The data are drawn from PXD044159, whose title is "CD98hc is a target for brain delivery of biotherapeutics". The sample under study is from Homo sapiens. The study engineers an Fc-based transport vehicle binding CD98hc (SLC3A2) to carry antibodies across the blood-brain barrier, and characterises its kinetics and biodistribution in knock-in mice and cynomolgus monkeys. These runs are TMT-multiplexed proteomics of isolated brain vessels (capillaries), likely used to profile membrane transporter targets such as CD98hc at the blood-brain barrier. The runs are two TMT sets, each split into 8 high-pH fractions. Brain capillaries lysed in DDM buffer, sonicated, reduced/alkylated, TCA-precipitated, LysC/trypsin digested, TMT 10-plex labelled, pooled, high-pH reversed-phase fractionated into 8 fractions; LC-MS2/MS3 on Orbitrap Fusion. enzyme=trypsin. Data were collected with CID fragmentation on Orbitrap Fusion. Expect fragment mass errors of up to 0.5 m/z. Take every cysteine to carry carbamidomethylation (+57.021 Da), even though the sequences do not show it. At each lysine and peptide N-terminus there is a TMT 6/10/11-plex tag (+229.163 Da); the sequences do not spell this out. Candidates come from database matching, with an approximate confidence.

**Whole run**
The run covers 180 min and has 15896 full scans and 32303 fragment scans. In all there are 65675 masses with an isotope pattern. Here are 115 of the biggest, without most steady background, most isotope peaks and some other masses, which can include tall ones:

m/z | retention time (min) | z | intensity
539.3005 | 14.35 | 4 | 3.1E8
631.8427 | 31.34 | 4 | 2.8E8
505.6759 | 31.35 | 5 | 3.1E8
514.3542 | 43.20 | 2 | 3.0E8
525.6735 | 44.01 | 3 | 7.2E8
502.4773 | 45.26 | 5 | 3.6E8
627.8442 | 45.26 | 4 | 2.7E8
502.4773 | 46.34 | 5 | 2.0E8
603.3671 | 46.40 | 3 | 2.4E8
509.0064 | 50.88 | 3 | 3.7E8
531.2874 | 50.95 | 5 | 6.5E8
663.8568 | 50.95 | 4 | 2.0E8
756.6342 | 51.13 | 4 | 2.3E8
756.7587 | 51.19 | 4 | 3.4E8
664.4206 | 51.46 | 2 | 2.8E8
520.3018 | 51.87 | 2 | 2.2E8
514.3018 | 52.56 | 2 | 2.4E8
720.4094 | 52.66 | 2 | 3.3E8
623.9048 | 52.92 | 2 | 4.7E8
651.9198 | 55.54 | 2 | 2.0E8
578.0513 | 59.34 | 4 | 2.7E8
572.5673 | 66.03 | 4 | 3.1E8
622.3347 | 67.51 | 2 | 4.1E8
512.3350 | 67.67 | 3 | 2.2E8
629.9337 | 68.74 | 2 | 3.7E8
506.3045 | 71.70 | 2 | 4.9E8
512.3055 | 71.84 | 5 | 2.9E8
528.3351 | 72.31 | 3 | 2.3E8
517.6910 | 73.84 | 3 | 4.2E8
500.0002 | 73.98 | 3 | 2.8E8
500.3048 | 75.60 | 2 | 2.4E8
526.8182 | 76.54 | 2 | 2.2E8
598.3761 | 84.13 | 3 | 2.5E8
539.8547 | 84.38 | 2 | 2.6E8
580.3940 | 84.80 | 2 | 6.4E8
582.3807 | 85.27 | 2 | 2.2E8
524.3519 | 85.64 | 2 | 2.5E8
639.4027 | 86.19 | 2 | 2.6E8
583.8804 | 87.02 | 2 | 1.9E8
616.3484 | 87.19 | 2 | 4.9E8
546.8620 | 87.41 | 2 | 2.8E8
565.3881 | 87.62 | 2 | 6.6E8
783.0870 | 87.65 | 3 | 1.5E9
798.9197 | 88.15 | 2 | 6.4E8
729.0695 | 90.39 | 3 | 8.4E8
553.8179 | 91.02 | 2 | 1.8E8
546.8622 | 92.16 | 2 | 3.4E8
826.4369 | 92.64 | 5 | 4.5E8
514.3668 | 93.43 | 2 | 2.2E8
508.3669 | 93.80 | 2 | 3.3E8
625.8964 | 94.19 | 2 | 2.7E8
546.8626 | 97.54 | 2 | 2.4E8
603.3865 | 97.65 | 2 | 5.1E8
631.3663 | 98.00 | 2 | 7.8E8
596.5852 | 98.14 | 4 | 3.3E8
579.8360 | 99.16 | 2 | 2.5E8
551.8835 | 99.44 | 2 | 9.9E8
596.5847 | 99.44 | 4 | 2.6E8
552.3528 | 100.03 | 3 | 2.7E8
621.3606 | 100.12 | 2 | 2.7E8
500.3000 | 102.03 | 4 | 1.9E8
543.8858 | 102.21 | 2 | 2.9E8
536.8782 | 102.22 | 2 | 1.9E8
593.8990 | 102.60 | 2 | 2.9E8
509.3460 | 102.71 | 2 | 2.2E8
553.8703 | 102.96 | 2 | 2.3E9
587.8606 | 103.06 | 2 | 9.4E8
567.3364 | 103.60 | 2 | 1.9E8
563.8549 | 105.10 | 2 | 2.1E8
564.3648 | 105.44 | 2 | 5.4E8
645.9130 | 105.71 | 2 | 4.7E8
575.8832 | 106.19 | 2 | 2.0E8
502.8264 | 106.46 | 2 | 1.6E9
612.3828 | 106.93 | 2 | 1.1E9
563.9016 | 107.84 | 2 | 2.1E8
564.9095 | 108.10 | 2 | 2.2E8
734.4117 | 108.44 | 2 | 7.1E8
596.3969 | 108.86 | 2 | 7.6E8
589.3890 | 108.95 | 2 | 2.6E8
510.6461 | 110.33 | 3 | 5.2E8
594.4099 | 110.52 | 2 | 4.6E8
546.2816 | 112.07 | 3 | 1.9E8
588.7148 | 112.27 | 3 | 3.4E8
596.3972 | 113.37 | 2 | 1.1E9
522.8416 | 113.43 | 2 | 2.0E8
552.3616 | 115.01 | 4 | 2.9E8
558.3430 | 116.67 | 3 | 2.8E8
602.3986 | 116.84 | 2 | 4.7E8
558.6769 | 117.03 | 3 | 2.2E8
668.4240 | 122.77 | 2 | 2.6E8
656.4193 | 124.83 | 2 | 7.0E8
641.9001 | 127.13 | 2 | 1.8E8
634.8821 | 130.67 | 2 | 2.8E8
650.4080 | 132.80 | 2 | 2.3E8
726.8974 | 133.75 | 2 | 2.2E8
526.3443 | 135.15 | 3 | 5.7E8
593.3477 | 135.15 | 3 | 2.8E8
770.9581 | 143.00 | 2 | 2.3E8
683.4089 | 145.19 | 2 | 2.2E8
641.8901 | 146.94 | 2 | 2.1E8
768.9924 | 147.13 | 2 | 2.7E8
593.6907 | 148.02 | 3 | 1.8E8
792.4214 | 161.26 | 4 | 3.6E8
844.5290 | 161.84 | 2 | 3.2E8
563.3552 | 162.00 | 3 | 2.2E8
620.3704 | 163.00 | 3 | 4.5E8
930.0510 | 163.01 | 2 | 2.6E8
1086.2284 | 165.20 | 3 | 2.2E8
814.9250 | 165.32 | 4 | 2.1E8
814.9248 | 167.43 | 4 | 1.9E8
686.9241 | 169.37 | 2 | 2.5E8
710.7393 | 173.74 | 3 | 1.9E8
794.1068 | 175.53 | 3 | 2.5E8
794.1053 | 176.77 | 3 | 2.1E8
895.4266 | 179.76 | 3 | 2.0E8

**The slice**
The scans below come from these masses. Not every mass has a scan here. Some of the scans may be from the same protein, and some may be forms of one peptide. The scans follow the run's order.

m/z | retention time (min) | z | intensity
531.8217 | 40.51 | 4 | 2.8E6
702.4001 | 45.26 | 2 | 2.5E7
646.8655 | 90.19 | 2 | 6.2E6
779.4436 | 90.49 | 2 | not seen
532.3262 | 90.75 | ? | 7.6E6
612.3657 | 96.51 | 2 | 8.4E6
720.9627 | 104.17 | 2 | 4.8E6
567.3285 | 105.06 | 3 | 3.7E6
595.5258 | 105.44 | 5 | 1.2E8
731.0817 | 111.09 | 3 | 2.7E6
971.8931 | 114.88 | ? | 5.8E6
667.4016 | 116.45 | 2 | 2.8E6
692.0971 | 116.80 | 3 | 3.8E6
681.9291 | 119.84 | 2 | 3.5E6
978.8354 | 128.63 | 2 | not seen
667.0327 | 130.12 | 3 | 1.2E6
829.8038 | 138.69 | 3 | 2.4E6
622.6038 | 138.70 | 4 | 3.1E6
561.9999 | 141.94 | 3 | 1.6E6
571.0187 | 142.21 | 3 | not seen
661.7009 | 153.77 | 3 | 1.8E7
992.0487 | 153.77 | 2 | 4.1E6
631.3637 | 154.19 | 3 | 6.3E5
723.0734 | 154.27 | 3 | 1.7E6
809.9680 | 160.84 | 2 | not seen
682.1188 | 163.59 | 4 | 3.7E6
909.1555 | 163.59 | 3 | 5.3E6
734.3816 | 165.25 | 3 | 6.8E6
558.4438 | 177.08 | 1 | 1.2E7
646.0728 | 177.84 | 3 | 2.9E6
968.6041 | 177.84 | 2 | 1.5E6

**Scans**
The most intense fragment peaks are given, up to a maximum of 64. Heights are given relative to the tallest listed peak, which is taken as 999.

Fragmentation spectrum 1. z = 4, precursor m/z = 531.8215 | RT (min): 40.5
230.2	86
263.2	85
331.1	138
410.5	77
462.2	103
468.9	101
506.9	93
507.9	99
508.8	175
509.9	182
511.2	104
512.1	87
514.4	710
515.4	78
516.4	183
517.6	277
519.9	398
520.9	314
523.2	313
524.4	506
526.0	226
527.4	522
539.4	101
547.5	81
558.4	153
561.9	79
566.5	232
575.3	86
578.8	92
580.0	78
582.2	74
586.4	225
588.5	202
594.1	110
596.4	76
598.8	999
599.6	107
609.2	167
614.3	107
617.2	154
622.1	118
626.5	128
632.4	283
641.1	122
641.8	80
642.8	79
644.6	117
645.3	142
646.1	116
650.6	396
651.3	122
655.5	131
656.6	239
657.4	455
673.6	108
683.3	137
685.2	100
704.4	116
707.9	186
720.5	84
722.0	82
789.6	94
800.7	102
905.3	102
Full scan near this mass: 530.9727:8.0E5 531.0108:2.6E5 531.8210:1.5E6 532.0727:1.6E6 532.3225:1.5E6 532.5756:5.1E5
Fragment matches: 331.1 -> b1 | 462.2 -> y4 | 527.4 -> precursor-H2O^4 | 575.3 -> y5 | 598.8 -> y15^3 | 626.5 -> b8^2 | 632.4 -> y6 | 644.6 -> y10^2 | 800.7 -> y13^2
Rank 1: TPPPSQGKGR[Dimethyl]GLSLSR
P(correct): 0.85

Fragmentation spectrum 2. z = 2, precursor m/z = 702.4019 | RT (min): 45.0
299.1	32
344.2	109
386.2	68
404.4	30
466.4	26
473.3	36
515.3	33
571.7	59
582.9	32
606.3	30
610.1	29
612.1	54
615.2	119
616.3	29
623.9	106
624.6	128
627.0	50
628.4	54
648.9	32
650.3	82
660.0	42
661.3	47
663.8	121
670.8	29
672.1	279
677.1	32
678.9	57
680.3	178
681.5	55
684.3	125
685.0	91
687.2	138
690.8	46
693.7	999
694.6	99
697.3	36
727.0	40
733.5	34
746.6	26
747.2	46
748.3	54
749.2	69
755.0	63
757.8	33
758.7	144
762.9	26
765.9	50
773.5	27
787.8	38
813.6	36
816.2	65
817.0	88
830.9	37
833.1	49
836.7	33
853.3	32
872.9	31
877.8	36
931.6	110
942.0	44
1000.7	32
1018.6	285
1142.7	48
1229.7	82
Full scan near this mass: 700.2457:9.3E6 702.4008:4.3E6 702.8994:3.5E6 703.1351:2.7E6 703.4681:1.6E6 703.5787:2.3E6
Fragment matches: 386.2 -> b1 | 473.3 -> b2 | 693.7 -> precursor-H2O^2 | 733.5 -> y6 | 931.6 -> y8 | 1018.6 -> y9 | 1142.7 -> b8 | 1229.7 -> b9
Rank 1: RSPTWTALSR
P(correct): 0.98

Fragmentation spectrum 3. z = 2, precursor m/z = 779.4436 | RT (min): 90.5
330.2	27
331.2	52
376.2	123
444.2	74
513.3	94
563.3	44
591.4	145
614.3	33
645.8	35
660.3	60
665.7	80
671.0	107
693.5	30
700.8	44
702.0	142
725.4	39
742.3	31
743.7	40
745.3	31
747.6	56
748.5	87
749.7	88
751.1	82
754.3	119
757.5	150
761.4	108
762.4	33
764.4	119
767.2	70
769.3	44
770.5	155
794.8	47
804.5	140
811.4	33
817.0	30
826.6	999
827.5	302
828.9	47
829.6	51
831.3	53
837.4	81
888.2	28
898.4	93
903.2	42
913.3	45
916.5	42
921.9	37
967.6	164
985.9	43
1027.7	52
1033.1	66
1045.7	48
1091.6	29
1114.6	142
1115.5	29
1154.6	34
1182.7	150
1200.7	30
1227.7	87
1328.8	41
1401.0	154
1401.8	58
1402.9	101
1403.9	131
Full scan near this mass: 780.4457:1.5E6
Fragment matches: 331.2 -> b1 | 376.2 -> y1 | 444.2 -> b2 | 513.3 -> y2 | 563.3 -> a3 | 591.4 -> b3 | 660.3 -> y3 | 747.6 -> y4 | 754.3 -> b4 | 770.5 -> precursor-H2O^2 | 804.5 -> y5 | 811.4 -> b5 | 898.4 -> b6 | 967.6 -> y6 | 1045.7 -> b7 | 1114.6 -> y7 | 1115.5 -> y7 M+1 | 1154.6 -> a8 | 1182.7 -> b8 | 1227.7 -> y8
Rank 1: TLFYGSFHK
P(correct): 0.99

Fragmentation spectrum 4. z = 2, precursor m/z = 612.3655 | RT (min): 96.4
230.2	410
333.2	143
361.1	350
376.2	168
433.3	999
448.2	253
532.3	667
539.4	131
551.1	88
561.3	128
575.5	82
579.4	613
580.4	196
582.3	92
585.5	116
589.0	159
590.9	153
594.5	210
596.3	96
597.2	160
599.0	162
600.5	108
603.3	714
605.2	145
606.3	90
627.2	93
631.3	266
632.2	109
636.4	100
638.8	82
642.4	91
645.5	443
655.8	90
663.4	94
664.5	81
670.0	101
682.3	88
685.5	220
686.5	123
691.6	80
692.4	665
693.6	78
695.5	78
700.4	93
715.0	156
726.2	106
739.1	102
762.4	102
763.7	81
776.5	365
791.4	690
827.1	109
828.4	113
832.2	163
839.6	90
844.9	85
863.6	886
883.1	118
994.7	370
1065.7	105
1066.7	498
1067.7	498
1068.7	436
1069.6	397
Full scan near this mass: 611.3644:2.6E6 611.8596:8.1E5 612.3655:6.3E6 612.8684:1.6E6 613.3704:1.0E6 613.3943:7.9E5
Fragment matches: 333.2 -> a1 | 361.1 -> b1 | 376.2 -> y1 | 433.3 -> y2 | 448.2 -> b2 | 532.3 -> y3 | 561.3 -> b3-H2O | 579.4 -> b3 | 580.4 -> b3 M+1 | 603.3 -> precursor-H2O^2 | 645.5 -> y4 | 692.4 -> b4 | 776.5 -> y5 | 791.4 -> b5 | 863.6 -> y6
Rank 1: MSMLVGK
P(correct): 0.99

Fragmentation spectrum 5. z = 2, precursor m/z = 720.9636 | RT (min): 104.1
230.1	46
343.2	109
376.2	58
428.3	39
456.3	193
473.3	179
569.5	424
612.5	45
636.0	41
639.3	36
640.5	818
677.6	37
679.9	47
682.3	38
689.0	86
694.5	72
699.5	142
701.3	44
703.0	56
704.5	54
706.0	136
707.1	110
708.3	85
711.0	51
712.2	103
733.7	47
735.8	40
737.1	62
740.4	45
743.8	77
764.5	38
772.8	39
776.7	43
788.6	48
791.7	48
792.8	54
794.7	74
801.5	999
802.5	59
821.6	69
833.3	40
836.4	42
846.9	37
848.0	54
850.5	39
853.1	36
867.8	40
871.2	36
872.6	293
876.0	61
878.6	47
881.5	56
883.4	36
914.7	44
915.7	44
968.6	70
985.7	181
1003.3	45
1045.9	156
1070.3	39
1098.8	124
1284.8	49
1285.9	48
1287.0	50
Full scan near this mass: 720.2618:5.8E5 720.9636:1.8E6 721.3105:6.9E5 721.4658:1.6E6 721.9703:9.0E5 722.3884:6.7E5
Fragment matches: 343.2 -> b1 | 376.2 -> y1 | 456.3 -> b2 | 473.3 -> y2 | 569.5 -> b3 | 612.5 -> a4 | 640.5 -> b4 | 704.5 -> y5 | 712.2 -> precursor-H2O^2 | 794.7 -> b6 | 801.5 -> y6 | 802.5 -> y6 M+1 | 872.6 -> y7 | 881.5 -> b7 | 985.7 -> y8 | 1098.8 -> y9
Rank 1: LLLAPGSSPK
P(correct): 0.99

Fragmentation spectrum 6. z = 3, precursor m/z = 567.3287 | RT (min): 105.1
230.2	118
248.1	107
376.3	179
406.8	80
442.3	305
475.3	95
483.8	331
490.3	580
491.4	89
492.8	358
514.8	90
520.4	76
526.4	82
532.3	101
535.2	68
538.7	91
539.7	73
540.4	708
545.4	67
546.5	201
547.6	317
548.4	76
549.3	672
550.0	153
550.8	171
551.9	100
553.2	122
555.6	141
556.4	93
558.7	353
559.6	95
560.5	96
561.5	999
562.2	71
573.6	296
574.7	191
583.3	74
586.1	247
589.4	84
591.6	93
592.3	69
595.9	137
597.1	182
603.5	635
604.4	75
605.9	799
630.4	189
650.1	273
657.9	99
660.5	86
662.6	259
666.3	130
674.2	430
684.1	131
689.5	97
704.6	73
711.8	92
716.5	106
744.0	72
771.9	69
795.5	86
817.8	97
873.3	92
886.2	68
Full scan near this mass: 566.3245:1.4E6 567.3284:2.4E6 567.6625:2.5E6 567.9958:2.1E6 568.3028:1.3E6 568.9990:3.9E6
Fragment matches: 376.3 -> y1 | 406.8 -> b5^2 | 442.3 -> b6^2 | 483.8 -> b7-H2O^2 | 490.3 -> y2 | 491.4 -> y2 M+1 | 492.8 -> b7^2 | 540.4 -> b8-H2O^2 | 549.3 -> b8^2 | 561.5 -> precursor-H2O^3 | 603.5 -> y3 | 604.4 -> y3 M+1 | 605.9 -> b9^2 | 716.5 -> y4
Rank 1: AWHGMATLLNK
P(correct): 0.99

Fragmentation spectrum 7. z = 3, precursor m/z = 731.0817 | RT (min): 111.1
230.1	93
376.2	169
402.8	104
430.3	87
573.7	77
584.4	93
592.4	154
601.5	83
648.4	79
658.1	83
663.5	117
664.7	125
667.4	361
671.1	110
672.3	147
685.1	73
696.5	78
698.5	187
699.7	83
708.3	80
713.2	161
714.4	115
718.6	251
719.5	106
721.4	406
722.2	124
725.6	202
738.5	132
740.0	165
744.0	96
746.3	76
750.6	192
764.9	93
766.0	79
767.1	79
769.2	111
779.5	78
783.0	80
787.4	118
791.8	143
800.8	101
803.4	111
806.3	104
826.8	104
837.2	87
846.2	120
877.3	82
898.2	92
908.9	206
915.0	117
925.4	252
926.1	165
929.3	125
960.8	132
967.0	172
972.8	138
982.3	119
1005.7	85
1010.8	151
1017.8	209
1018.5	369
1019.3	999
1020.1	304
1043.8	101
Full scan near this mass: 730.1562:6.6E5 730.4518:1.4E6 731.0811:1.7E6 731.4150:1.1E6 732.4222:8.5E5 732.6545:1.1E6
Fragment matches: 376.2 -> y1 or y5^2 | 430.3 -> b2 | 592.4 -> y3 | 648.4 -> b4 | 663.5 -> y4 | 672.3 -> b10^2 | 721.4 -> b11^2 | 750.6 -> y5 | 764.9 -> b12^2 | 800.8 -> b13^2 | 846.2 -> y13^2 | 908.9 -> b15^2 | 925.4 -> y15^2 | 1017.8 -> y8
Rank 1: LSAFRPWSPAVSASEK
P(correct): 0.99

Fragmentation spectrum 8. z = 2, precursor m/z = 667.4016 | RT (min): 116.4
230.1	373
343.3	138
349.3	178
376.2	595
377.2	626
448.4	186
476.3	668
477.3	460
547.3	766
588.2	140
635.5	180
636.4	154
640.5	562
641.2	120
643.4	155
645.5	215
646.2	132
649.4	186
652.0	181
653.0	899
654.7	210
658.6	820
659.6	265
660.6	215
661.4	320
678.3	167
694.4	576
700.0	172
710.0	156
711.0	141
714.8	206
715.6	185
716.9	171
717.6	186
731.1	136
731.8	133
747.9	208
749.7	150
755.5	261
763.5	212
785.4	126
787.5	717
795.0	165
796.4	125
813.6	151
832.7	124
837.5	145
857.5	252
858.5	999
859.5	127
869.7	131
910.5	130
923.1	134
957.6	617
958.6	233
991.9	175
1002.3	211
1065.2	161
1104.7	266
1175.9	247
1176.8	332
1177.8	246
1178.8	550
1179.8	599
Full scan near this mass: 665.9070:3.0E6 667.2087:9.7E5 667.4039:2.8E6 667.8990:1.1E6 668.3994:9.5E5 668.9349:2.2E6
Fragment matches: 349.3 -> a1 | 376.2 -> y1 | 377.2 -> b1 | 448.4 -> a2 | 476.3 -> b2 | 477.3 -> y2 | 547.3 -> b3 | 640.5 -> y3 | 658.6 -> precursor-H2O^2 | 694.4 -> b4 | 787.5 -> y4 | 857.5 -> b5 | 858.5 -> y5 | 859.5 -> y5 M+1 | 957.6 -> y6 | 958.6 -> y6 M+1
Rank 1: FVAFYTK
P(correct): 0.99

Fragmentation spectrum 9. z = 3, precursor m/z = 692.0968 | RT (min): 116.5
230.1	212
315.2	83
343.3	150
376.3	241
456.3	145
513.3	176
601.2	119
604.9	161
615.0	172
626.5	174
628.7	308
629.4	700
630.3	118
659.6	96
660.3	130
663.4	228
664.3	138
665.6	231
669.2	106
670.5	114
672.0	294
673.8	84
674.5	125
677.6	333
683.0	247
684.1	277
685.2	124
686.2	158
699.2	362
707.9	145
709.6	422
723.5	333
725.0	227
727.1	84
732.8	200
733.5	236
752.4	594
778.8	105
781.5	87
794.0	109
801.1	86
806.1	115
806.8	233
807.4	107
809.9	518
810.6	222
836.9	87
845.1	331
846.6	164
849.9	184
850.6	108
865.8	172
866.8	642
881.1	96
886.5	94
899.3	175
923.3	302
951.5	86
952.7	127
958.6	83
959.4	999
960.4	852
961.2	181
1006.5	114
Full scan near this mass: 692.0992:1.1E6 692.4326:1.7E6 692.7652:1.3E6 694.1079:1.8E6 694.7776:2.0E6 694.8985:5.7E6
Fragment matches: 315.2 -> a1 or y4^2 | 343.3 -> b1 | 376.3 -> y1 | 456.3 -> b2 | 513.3 -> b3 | 615.0 -> y9^2 | 626.5 -> b4 | 629.4 -> y4 | 630.3 -> y4 M+1 | 686.2 -> precursor-H2O^3 | 723.5 -> b11^2 | 725.0 -> y11^2 | 781.5 -> y12^2 | 809.9 -> y13^2 | 846.6 -> b6 | 849.9 -> b14^2 | 866.8 -> y14^2
Rank 1: LIGLGYTQTLRPGVK
P(correct): 0.99

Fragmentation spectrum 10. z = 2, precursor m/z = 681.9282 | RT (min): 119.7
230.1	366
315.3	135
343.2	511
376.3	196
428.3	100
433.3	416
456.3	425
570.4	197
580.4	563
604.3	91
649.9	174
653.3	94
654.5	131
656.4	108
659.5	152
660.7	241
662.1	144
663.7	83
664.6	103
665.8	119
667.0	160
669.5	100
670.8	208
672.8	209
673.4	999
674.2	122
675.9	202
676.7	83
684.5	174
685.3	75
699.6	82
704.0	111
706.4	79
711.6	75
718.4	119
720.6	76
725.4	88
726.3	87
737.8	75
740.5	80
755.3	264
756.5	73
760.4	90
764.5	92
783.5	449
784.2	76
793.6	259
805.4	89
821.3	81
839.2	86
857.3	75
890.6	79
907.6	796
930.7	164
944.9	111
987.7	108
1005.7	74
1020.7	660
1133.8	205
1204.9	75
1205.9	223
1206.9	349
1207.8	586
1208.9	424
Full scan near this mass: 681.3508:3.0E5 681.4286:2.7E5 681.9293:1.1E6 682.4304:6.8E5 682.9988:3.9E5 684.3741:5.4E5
Fragment matches: 315.3 -> a1 | 343.2 -> b1 | 376.3 -> y1 | 428.3 -> a2 | 433.3 -> y2 | 456.3 -> b2 | 570.4 -> b3 | 580.4 -> y3 | 672.8 -> precursor-H2O^2 | 684.5 -> b4 | 685.3 -> b4 M+1 | 783.5 -> b5 | 793.6 -> y5 | 890.6 -> y6-NH3 | 907.6 -> y6 | 930.7 -> b6 | 987.7 -> b7 | 1020.7 -> y7
Rank 1: LINNVFGK
P(correct): 0.99

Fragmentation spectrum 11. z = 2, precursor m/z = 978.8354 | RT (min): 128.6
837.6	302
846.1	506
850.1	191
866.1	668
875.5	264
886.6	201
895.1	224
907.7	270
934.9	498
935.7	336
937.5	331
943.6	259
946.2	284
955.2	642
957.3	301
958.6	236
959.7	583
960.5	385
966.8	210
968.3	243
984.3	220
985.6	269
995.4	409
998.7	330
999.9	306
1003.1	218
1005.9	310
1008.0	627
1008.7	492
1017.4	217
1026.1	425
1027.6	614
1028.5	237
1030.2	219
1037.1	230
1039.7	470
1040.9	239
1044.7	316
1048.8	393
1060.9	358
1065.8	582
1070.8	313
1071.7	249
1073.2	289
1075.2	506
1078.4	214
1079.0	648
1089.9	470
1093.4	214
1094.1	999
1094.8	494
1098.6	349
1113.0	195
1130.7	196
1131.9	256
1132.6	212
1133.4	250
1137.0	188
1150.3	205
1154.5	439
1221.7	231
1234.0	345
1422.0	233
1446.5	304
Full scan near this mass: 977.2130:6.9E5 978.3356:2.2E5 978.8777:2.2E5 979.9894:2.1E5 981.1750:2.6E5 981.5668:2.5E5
Fragment matches: -
Rank 1: none found

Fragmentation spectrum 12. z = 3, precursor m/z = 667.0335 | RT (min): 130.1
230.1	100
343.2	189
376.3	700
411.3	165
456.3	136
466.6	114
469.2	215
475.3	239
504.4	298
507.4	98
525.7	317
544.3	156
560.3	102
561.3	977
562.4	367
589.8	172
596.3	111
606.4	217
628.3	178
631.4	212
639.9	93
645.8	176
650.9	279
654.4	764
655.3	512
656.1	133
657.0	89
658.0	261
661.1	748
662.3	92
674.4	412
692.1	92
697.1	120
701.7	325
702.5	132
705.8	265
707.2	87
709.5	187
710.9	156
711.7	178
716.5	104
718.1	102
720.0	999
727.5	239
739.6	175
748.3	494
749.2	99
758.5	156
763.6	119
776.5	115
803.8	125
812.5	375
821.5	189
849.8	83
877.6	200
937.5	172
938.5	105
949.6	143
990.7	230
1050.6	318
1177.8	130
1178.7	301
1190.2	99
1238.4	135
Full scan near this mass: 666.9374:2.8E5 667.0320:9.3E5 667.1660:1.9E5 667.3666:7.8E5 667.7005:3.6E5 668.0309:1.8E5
Fragment matches: 376.3 -> y1 | 411.3 -> y5^2 | 469.2 -> b7^2 | 475.3 -> y6^2 | 504.4 -> y2 | 525.7 -> b8^2 | 544.3 -> b3-H2O or y3-NH3 | 560.3 -> y8^2 | 561.3 -> y3 | 589.8 -> b9^2 | 645.8 -> y10^2 | 654.4 -> b10-H2O^2 | 661.1 -> precursor-H2O^3 | 674.4 -> y4 | 709.5 -> b4 | 720.0 -> b11^2 | 739.6 -> b12-H2O^2 | 748.3 -> b12^2 | 776.5 -> y12^2 | 812.5 -> b13^2 | 821.5 -> y5 | 937.5 -> b7 | 938.5 -> b7 M+1 | 949.6 -> y6 | 1050.6 -> b8 | 1178.7 -> b9
Rank 1: AFNFGNGLQM[Oxidation]LGQK
P(correct): 0.99

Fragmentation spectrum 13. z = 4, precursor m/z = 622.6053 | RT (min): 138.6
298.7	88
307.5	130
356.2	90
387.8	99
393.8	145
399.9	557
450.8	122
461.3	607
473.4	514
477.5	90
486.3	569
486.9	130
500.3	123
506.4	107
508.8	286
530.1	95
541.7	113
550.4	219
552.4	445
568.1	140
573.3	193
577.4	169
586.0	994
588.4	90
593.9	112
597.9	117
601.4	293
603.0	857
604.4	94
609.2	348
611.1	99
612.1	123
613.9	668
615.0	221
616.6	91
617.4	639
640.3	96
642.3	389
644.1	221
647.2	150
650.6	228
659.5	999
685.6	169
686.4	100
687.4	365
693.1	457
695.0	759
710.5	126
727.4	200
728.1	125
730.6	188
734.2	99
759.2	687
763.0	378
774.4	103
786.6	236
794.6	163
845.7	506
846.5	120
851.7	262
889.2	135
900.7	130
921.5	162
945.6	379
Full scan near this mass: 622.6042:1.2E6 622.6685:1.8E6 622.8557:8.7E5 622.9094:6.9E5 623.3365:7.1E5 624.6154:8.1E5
Fragment matches: 399.9 -> y5^2 | 473.4 -> y6^2 | 477.5 -> y2 | 552.4 -> y8^2 | 586.0 -> b10^2 | 588.4 -> b4 | 603.0 -> y9^2 | 642.3 -> b11^2 | 659.5 -> y10^2 | 687.4 -> b5 | 693.1 -> b12^2 | 695.0 -> y11^2 | 759.2 -> y12^2 | 763.0 -> b14-H2O^2 | 786.6 -> b6 | 794.6 -> y13^2 | 845.7 -> b15^2 | 851.7 -> y14^2 | 889.2 -> b16^2 | 945.6 -> y6
Rank 1: SLTGVVNAQALTSAFSPHTK
P(correct): 0.99

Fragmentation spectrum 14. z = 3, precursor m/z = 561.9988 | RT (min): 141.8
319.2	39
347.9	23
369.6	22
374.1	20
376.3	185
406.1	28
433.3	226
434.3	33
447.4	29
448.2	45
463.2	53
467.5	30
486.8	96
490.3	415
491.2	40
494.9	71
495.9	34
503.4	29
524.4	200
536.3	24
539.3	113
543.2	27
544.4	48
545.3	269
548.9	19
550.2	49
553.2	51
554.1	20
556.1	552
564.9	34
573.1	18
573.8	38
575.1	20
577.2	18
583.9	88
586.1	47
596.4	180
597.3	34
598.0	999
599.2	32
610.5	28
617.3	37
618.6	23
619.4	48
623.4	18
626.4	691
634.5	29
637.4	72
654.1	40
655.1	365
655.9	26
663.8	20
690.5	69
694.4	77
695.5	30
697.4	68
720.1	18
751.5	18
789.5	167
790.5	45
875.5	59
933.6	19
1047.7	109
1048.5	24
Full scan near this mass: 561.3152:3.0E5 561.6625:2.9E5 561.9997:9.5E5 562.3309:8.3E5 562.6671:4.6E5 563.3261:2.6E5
Fragment matches: 319.2 -> y4^2 | 376.3 -> y1 | 433.3 -> y2 | 434.3 -> y2 M+1 | 486.8 -> b8-H2O^2 | 490.3 -> y3 | 491.2 -> y3 M+1 | 524.4 -> b9^2 | 545.3 -> y10-H2O^2 | 556.1 -> precursor-H2O^3 | 598.0 -> b10^2 | 626.4 -> b11^2 | 637.4 -> y4 | 655.1 -> b12^2 | 690.5 -> b4 | 694.4 -> y5 | 695.5 -> y5 M+1 | 751.5 -> y6 | 789.5 -> b5 | 790.5 -> b5 M+1 | 933.6 -> b7 | 1047.7 -> b9 | 1048.5 -> b9 M+1
Rank 1: SLFLVGSGGFGGK
P(correct): 0.99

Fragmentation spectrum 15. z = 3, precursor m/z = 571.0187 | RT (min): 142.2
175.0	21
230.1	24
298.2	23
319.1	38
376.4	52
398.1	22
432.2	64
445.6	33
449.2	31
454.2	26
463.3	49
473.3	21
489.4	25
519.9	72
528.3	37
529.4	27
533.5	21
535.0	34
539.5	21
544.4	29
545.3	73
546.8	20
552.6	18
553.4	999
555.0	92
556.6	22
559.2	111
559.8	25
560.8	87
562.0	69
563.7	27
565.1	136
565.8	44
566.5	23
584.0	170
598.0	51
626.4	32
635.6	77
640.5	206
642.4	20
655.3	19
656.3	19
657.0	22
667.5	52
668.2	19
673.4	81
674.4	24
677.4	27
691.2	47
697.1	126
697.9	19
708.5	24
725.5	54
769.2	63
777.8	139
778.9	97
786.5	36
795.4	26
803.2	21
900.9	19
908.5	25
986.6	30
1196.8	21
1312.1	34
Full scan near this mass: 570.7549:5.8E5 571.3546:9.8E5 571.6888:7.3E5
Fragment matches: 175.0 -> y1 | 319.1 -> y3 | 432.2 -> y4 | 463.3 -> b6^2 | 519.9 -> b7^2 | 528.3 -> y5-NH3 | 545.3 -> y5 | 565.1 -> precursor-H2O^3 | 584.0 -> b8^2 | 640.5 -> b9^2 | 673.4 -> y6 | 674.4 -> y6 M+1 | 697.1 -> b10^2 | 769.2 -> b12^2 | 786.5 -> y7 | 795.4 -> b5-NH3 | 986.6 -> y9 | 1196.8 -> y11
Rank 1: ERPLSLLQLLGSR
P(correct): 0.99

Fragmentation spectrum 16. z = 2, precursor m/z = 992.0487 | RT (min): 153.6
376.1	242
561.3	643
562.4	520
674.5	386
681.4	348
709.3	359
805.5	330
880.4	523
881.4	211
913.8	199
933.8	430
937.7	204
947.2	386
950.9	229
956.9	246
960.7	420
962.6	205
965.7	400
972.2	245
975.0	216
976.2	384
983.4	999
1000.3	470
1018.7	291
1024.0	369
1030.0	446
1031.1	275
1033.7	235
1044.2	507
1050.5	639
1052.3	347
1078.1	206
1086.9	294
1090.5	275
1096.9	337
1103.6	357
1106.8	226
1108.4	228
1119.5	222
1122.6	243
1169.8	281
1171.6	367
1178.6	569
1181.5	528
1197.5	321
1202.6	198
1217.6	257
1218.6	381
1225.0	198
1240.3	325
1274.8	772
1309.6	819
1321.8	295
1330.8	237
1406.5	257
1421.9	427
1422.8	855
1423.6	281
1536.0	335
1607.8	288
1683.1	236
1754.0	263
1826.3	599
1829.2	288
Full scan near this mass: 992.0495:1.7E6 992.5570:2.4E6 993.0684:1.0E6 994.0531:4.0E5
Relative to scan 12, the neutral mass is about 16.00 Da lighter. Shared peaks include scan 12's b4, b7, b8, b9, y1, y3 and y4. Moved by the same mass: scan 12's y5 to 805.5, y6 to 933.8.
Fragment matches: 376.1 -> y1 | 561.3 -> y3 | 674.5 -> y4 | 681.4 -> a4 | 709.3 -> b4 | 805.5 -> y5 | 880.4 -> b6 | 881.4 -> b6 M+1 | 933.8 -> y6 | 937.7 -> b7 | 983.4 -> precursor-H2O^2 | 1050.5 -> b8 | 1103.6 -> y8 | 1178.6 -> b9 | 1217.6 -> y9 | 1274.8 -> y10 | 1309.6 -> b10 | 1421.9 -> y11 | 1422.8 -> b11 | 1423.6 -> b11 M+1 | 1536.0 -> y12 | 1607.8 -> b13 | 1683.1 -> y13
Rank 1: AFNFGNGLQMLGQK
P(correct): 0.99

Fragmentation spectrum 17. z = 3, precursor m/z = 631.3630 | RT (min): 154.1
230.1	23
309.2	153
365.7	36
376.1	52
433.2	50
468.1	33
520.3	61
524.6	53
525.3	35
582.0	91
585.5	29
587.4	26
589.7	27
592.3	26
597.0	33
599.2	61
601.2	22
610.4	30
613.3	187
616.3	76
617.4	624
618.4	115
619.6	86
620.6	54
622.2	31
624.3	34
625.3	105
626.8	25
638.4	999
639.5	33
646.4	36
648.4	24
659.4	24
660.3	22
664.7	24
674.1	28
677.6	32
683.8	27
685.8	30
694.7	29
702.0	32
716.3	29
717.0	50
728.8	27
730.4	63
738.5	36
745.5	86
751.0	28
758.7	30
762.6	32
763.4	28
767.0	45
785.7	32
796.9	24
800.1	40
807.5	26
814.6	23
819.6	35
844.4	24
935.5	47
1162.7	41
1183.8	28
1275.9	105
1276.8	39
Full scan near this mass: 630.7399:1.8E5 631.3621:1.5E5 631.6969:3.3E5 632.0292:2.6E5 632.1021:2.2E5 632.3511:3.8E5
Fragment matches: 309.2 -> y4^2 | 365.7 -> y5^2 | 376.1 -> y1 | 433.2 -> y2 | 520.3 -> y3 | 582.0 -> b8^2 | 617.4 -> y4 | 625.3 -> precursor-H2O^3 | 638.4 -> b9^2 | 646.4 -> b4 | 844.4 -> y6 | 935.5 -> b6 | 1162.7 -> b8 | 1275.9 -> b9 | 1276.8 -> b9 M+1
Rank 1: VLGFCQ[Deamidated]LNLPSGK
P(correct): 0.95

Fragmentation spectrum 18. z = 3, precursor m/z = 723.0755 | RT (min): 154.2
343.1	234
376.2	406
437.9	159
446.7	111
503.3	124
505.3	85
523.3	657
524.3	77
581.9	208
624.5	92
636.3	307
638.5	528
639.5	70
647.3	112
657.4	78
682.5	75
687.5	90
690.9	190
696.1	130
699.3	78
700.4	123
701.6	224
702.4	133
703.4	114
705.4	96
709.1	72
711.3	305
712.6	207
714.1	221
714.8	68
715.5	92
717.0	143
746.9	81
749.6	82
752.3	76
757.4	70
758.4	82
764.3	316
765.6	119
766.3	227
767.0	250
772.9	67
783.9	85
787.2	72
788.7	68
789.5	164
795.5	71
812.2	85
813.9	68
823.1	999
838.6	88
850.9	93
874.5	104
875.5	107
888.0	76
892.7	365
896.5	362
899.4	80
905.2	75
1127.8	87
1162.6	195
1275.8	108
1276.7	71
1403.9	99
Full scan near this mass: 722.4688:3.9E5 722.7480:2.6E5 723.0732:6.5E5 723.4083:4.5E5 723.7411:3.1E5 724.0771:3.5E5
Fragment matches: 343.1 -> b1 | 376.2 -> y1 | 437.9 -> b6^2 or y5-H2O^2 | 446.7 -> y5^2 | 503.3 -> y6^2 | 505.3 -> y2-H2O | 523.3 -> y2 | 524.3 -> y2 M+1 | 581.9 -> b8^2 | 636.3 -> y3 | 638.5 -> b9^2 | 647.3 -> y8^2 | 690.9 -> y9^2 | 700.4 -> b4 | 717.0 -> precursor-H2O^3 | 757.4 -> b11-H2O^2 | 764.3 -> y4 | 766.3 -> b11^2 | 813.9 -> b12-H2O^2 | 823.1 -> b12^2 | 874.5 -> b6 | 875.5 -> y5-NH3 | 896.5 -> b13^2 | 1162.6 -> b8 | 1275.8 -> b9 | 1276.7 -> b9 M+1
Rank 1: LPLFSSCQIQQLM[Oxidation]K
P(correct): 0.99

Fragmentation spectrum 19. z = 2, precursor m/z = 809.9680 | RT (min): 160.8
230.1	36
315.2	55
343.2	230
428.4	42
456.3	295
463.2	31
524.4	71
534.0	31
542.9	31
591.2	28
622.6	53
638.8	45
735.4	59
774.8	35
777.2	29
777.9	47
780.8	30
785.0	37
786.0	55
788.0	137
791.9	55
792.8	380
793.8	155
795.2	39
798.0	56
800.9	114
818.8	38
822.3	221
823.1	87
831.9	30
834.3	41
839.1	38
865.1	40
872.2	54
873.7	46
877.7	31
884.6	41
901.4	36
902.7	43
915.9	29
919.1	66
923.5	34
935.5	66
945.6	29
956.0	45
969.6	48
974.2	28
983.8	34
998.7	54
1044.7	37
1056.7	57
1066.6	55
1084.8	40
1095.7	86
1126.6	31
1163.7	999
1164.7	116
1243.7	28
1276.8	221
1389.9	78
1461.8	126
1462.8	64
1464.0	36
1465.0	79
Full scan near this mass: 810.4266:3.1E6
Fragment matches: 343.2 -> b1 | 428.4 -> a2 | 456.3 -> b2 | 735.4 -> y7 | 800.9 -> precursor-H2O^2 | 884.6 -> b6 | 935.5 -> y9 | 983.8 -> b7 | 1056.7 -> a8 | 1084.8 -> b8 | 1163.7 -> y11 | 1164.7 -> y11 M+1 | 1276.8 -> y12
Rank 1: LLPMTVVTMASAR
P(correct): 0.99

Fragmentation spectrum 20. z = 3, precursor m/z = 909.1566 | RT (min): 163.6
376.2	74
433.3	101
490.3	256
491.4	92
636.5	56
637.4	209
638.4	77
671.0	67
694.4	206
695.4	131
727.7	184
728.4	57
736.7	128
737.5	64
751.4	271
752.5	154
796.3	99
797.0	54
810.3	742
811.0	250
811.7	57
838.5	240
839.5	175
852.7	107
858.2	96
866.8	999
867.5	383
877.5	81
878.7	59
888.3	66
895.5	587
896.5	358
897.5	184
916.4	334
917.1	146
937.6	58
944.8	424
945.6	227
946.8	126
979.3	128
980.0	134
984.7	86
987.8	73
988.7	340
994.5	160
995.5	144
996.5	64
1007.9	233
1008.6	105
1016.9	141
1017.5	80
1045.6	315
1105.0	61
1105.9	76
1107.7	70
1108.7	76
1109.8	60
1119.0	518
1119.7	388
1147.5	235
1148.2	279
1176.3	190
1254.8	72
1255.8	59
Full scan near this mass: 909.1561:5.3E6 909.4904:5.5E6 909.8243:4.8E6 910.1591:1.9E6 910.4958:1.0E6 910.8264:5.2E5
Relative to scan 14, this peptide measures about 1041.47 Da heavier. Shared peaks include scan 14's y2, y3, y4, y5 and y6. Shifted by that mass, divided by the ion's charge: that scan's b10^2 to 1119.0 (b18^2 here), b11^2 to 1147.5 (b19^2 here).
Fragment matches: 433.3 -> y2 | 490.3 -> y3 | 491.4 -> y3 M+1 | 636.5 -> b8^2 | 637.4 -> y4 | 638.4 -> y4 M+1 | 694.4 -> y5 | 736.7 -> b10^2 | 751.4 -> y6 | 752.5 -> y6 M+1 | 810.3 -> b11^2 | 838.5 -> y7 | 866.8 -> b12^2 | 877.5 -> y8-H2O | 895.5 -> y8 | 896.5 -> y8 M+1 | 916.4 -> b13^2 | 944.8 -> b14^2 | 994.5 -> y9 | 1016.9 -> b16^2 | 1107.7 -> y10 | 1119.0 -> b18^2 | 1147.5 -> b19^2 | 1254.8 -> y11 | 1255.8 -> y11 M+1
Rank 1: ELICHNQFSLFLVGSGGFGGK
P(correct): 0.99

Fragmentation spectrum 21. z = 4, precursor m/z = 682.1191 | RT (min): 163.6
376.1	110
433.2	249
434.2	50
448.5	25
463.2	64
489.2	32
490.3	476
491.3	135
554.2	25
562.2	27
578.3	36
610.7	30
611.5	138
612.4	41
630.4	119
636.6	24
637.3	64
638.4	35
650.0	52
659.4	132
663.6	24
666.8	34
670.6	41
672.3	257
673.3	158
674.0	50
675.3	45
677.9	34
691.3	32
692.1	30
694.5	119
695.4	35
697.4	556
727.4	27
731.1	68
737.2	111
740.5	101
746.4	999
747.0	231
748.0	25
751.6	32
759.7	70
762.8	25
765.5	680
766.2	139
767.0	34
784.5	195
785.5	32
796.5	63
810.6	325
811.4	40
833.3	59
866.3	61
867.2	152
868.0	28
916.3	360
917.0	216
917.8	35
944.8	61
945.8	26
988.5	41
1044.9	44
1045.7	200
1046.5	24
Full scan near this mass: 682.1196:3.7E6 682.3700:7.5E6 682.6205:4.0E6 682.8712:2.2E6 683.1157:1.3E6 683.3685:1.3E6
Same neutral mass as scan 20, at another charge and at about the same time. Recurring here: that scan's b13^2, y2, y3, y4 and y5.
Fragment matches: 376.1 -> y1 | 433.2 -> y2 | 434.2 -> y2 M+1 | 490.3 -> y3 | 491.3 -> y3 M+1 | 637.3 -> y4 | 638.4 -> y4 M+1 | 694.5 -> y5 | 695.4 -> y5 M+1 | 916.3 -> b13^2
Rank 1: ELICHNQFSLFLVGSGGFGGK
P(correct): 0.99

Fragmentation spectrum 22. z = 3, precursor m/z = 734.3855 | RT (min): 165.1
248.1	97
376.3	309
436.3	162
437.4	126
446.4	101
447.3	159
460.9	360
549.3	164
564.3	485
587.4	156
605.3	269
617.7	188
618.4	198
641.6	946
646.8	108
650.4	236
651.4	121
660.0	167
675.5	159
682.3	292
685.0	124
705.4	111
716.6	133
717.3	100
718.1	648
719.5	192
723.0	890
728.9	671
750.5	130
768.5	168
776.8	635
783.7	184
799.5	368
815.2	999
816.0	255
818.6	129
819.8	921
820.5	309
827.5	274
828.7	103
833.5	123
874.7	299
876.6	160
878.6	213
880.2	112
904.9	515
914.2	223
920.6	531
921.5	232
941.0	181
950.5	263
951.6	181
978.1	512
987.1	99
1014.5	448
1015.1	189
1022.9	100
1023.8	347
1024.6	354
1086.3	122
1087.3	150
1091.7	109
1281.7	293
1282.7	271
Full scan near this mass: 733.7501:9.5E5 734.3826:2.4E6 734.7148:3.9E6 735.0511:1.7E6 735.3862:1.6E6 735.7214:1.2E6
Fragment matches: 376.3 -> y1 | 460.9 -> y7^2 | 549.3 -> b7^2 | 587.4 -> y3-H2O or b3-NH3 | 605.3 -> y3 | 641.6 -> b9^2 | 685.0 -> b10^2 | 719.5 -> y4 | 833.5 -> y6 | 920.6 -> y7 | 921.5 -> y7 M+1 | 1281.7 -> b9 | 1282.7 -> b9 M+1
Rank 1: WSTDHQLLASGGNDNK
P(correct): 0.70

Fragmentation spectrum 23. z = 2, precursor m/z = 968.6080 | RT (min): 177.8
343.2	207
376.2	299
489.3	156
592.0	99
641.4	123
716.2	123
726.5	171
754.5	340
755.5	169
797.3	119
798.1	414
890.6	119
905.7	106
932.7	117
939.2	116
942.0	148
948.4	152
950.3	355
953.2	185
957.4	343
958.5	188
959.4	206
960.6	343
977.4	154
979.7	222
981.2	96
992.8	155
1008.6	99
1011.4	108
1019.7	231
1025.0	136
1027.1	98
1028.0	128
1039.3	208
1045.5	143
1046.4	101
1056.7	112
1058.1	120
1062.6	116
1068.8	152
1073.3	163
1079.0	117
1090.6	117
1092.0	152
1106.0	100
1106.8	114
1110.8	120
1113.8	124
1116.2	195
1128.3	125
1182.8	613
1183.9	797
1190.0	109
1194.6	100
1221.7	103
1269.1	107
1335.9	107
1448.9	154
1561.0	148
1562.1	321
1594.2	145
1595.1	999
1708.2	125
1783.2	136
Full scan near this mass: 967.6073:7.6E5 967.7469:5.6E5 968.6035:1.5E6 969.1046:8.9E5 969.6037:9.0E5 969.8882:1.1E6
Fragment matches: 343.2 -> b1 | 376.2 -> y1 | 489.3 -> y2 | 592.0 -> y8^2 | 641.4 -> b4 | 726.5 -> a5 | 754.5 -> b5 | 755.5 -> b5 M+1 | 957.4 -> y6 | 958.5 -> y6 M+1 | 960.6 -> precursor-NH3^2 | 979.7 -> b7 | 1182.8 -> y8 | 1561.0 -> b12
Rank 1: LPSNLPQLQNLIK
P(correct): 0.99

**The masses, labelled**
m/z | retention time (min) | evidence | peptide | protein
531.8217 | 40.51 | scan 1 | TPPPSQGKGR[Dimethyl]GLSLSR | MBP
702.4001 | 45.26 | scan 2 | RSPTWTALSR | ATP1A2
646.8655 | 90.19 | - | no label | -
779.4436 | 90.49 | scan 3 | TLFYGSFHK | COL12A1
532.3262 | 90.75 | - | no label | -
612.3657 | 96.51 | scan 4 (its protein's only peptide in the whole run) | MSMLVGK | MCC (rests on one peptide)
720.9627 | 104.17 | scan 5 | LLLAPGSSPK | AIFM3
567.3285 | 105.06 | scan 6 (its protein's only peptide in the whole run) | AWHGMATLLNK | KLHL22 (rests on one peptide)
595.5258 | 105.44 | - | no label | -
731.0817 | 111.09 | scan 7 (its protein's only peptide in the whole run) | LSAFRPWSPAVSASEK | SKI (rests on one peptide)
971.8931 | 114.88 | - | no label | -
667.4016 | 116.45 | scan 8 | FVAFYTK | AIFM3
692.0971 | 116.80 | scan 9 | LIGLGYTQTLRPGVK | VDAC3
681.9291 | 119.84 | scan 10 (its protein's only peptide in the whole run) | LINNVFGK | RERGL (rests on one peptide)
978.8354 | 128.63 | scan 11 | no label | -
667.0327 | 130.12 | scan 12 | AFNFGNGLQM[Oxidation]LGQK | ACSL3
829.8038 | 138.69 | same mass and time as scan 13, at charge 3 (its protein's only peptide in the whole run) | SLTGVVNAQALTSAFSPHTK | PHGDH (rests on one peptide)
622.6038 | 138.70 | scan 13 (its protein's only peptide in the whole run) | SLTGVVNAQALTSAFSPHTK | PHGDH (rests on one peptide)
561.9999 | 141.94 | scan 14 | SLFLVGSGGFGGK | HSD17B4
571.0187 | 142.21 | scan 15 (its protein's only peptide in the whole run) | ERPLSLLQLLGSR | SLC2A4 (rests on one peptide)
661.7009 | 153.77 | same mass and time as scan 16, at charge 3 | AFNFGNGLQMLGQK | ACSL3
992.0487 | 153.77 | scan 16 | AFNFGNGLQMLGQK | ACSL3
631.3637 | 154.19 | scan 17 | VLGFCQ[Deamidated]LNLPSGK | ATP1A2
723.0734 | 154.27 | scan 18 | LPLFSSCQIQQLM[Oxidation]K | DCAF1
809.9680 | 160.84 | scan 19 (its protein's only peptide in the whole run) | LLPMTVVTMASAR | MAPKAP1 (rests on one peptide)
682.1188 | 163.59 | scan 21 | ELICHNQFSLFLVGSGGFGGK | HSD17B4
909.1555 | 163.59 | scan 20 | ELICHNQFSLFLVGSGGFGGK | HSD17B4
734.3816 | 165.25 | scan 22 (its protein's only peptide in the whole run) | WSTDHQLLASGGNDNK (uncertain) | FZR1, if the peptide is right (rests on one peptide)
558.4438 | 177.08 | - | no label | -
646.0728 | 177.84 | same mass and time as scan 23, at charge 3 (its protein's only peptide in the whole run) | LPSNLPQLQNLIK | SDAD1 (rests on one peptide)
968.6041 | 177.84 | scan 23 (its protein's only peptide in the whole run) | LPSNLPQLQNLIK | SDAD1 (rests on one peptide)

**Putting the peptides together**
- Scans 2 and 17: 2 peptides of Sodium/potassium-transporting ATPase subunit alpha-2 (ATP1A2, P50993). These scans cover residues 412-421 and 549-561 of its 1020 residues.
- Scans 5 and 8: 2 peptides of Apoptosis-inducing factor 3 (AIFM3, Q96NN9). These scans cover residues 293-302 and 545-551 of its 605 residues.
- Scans 14, 20 and 21: 2 peptides of Peroxisomal multifunctional enzyme type 2 (HSD17B4, P51659). These scans cover residues 452-472 of its 736 residues.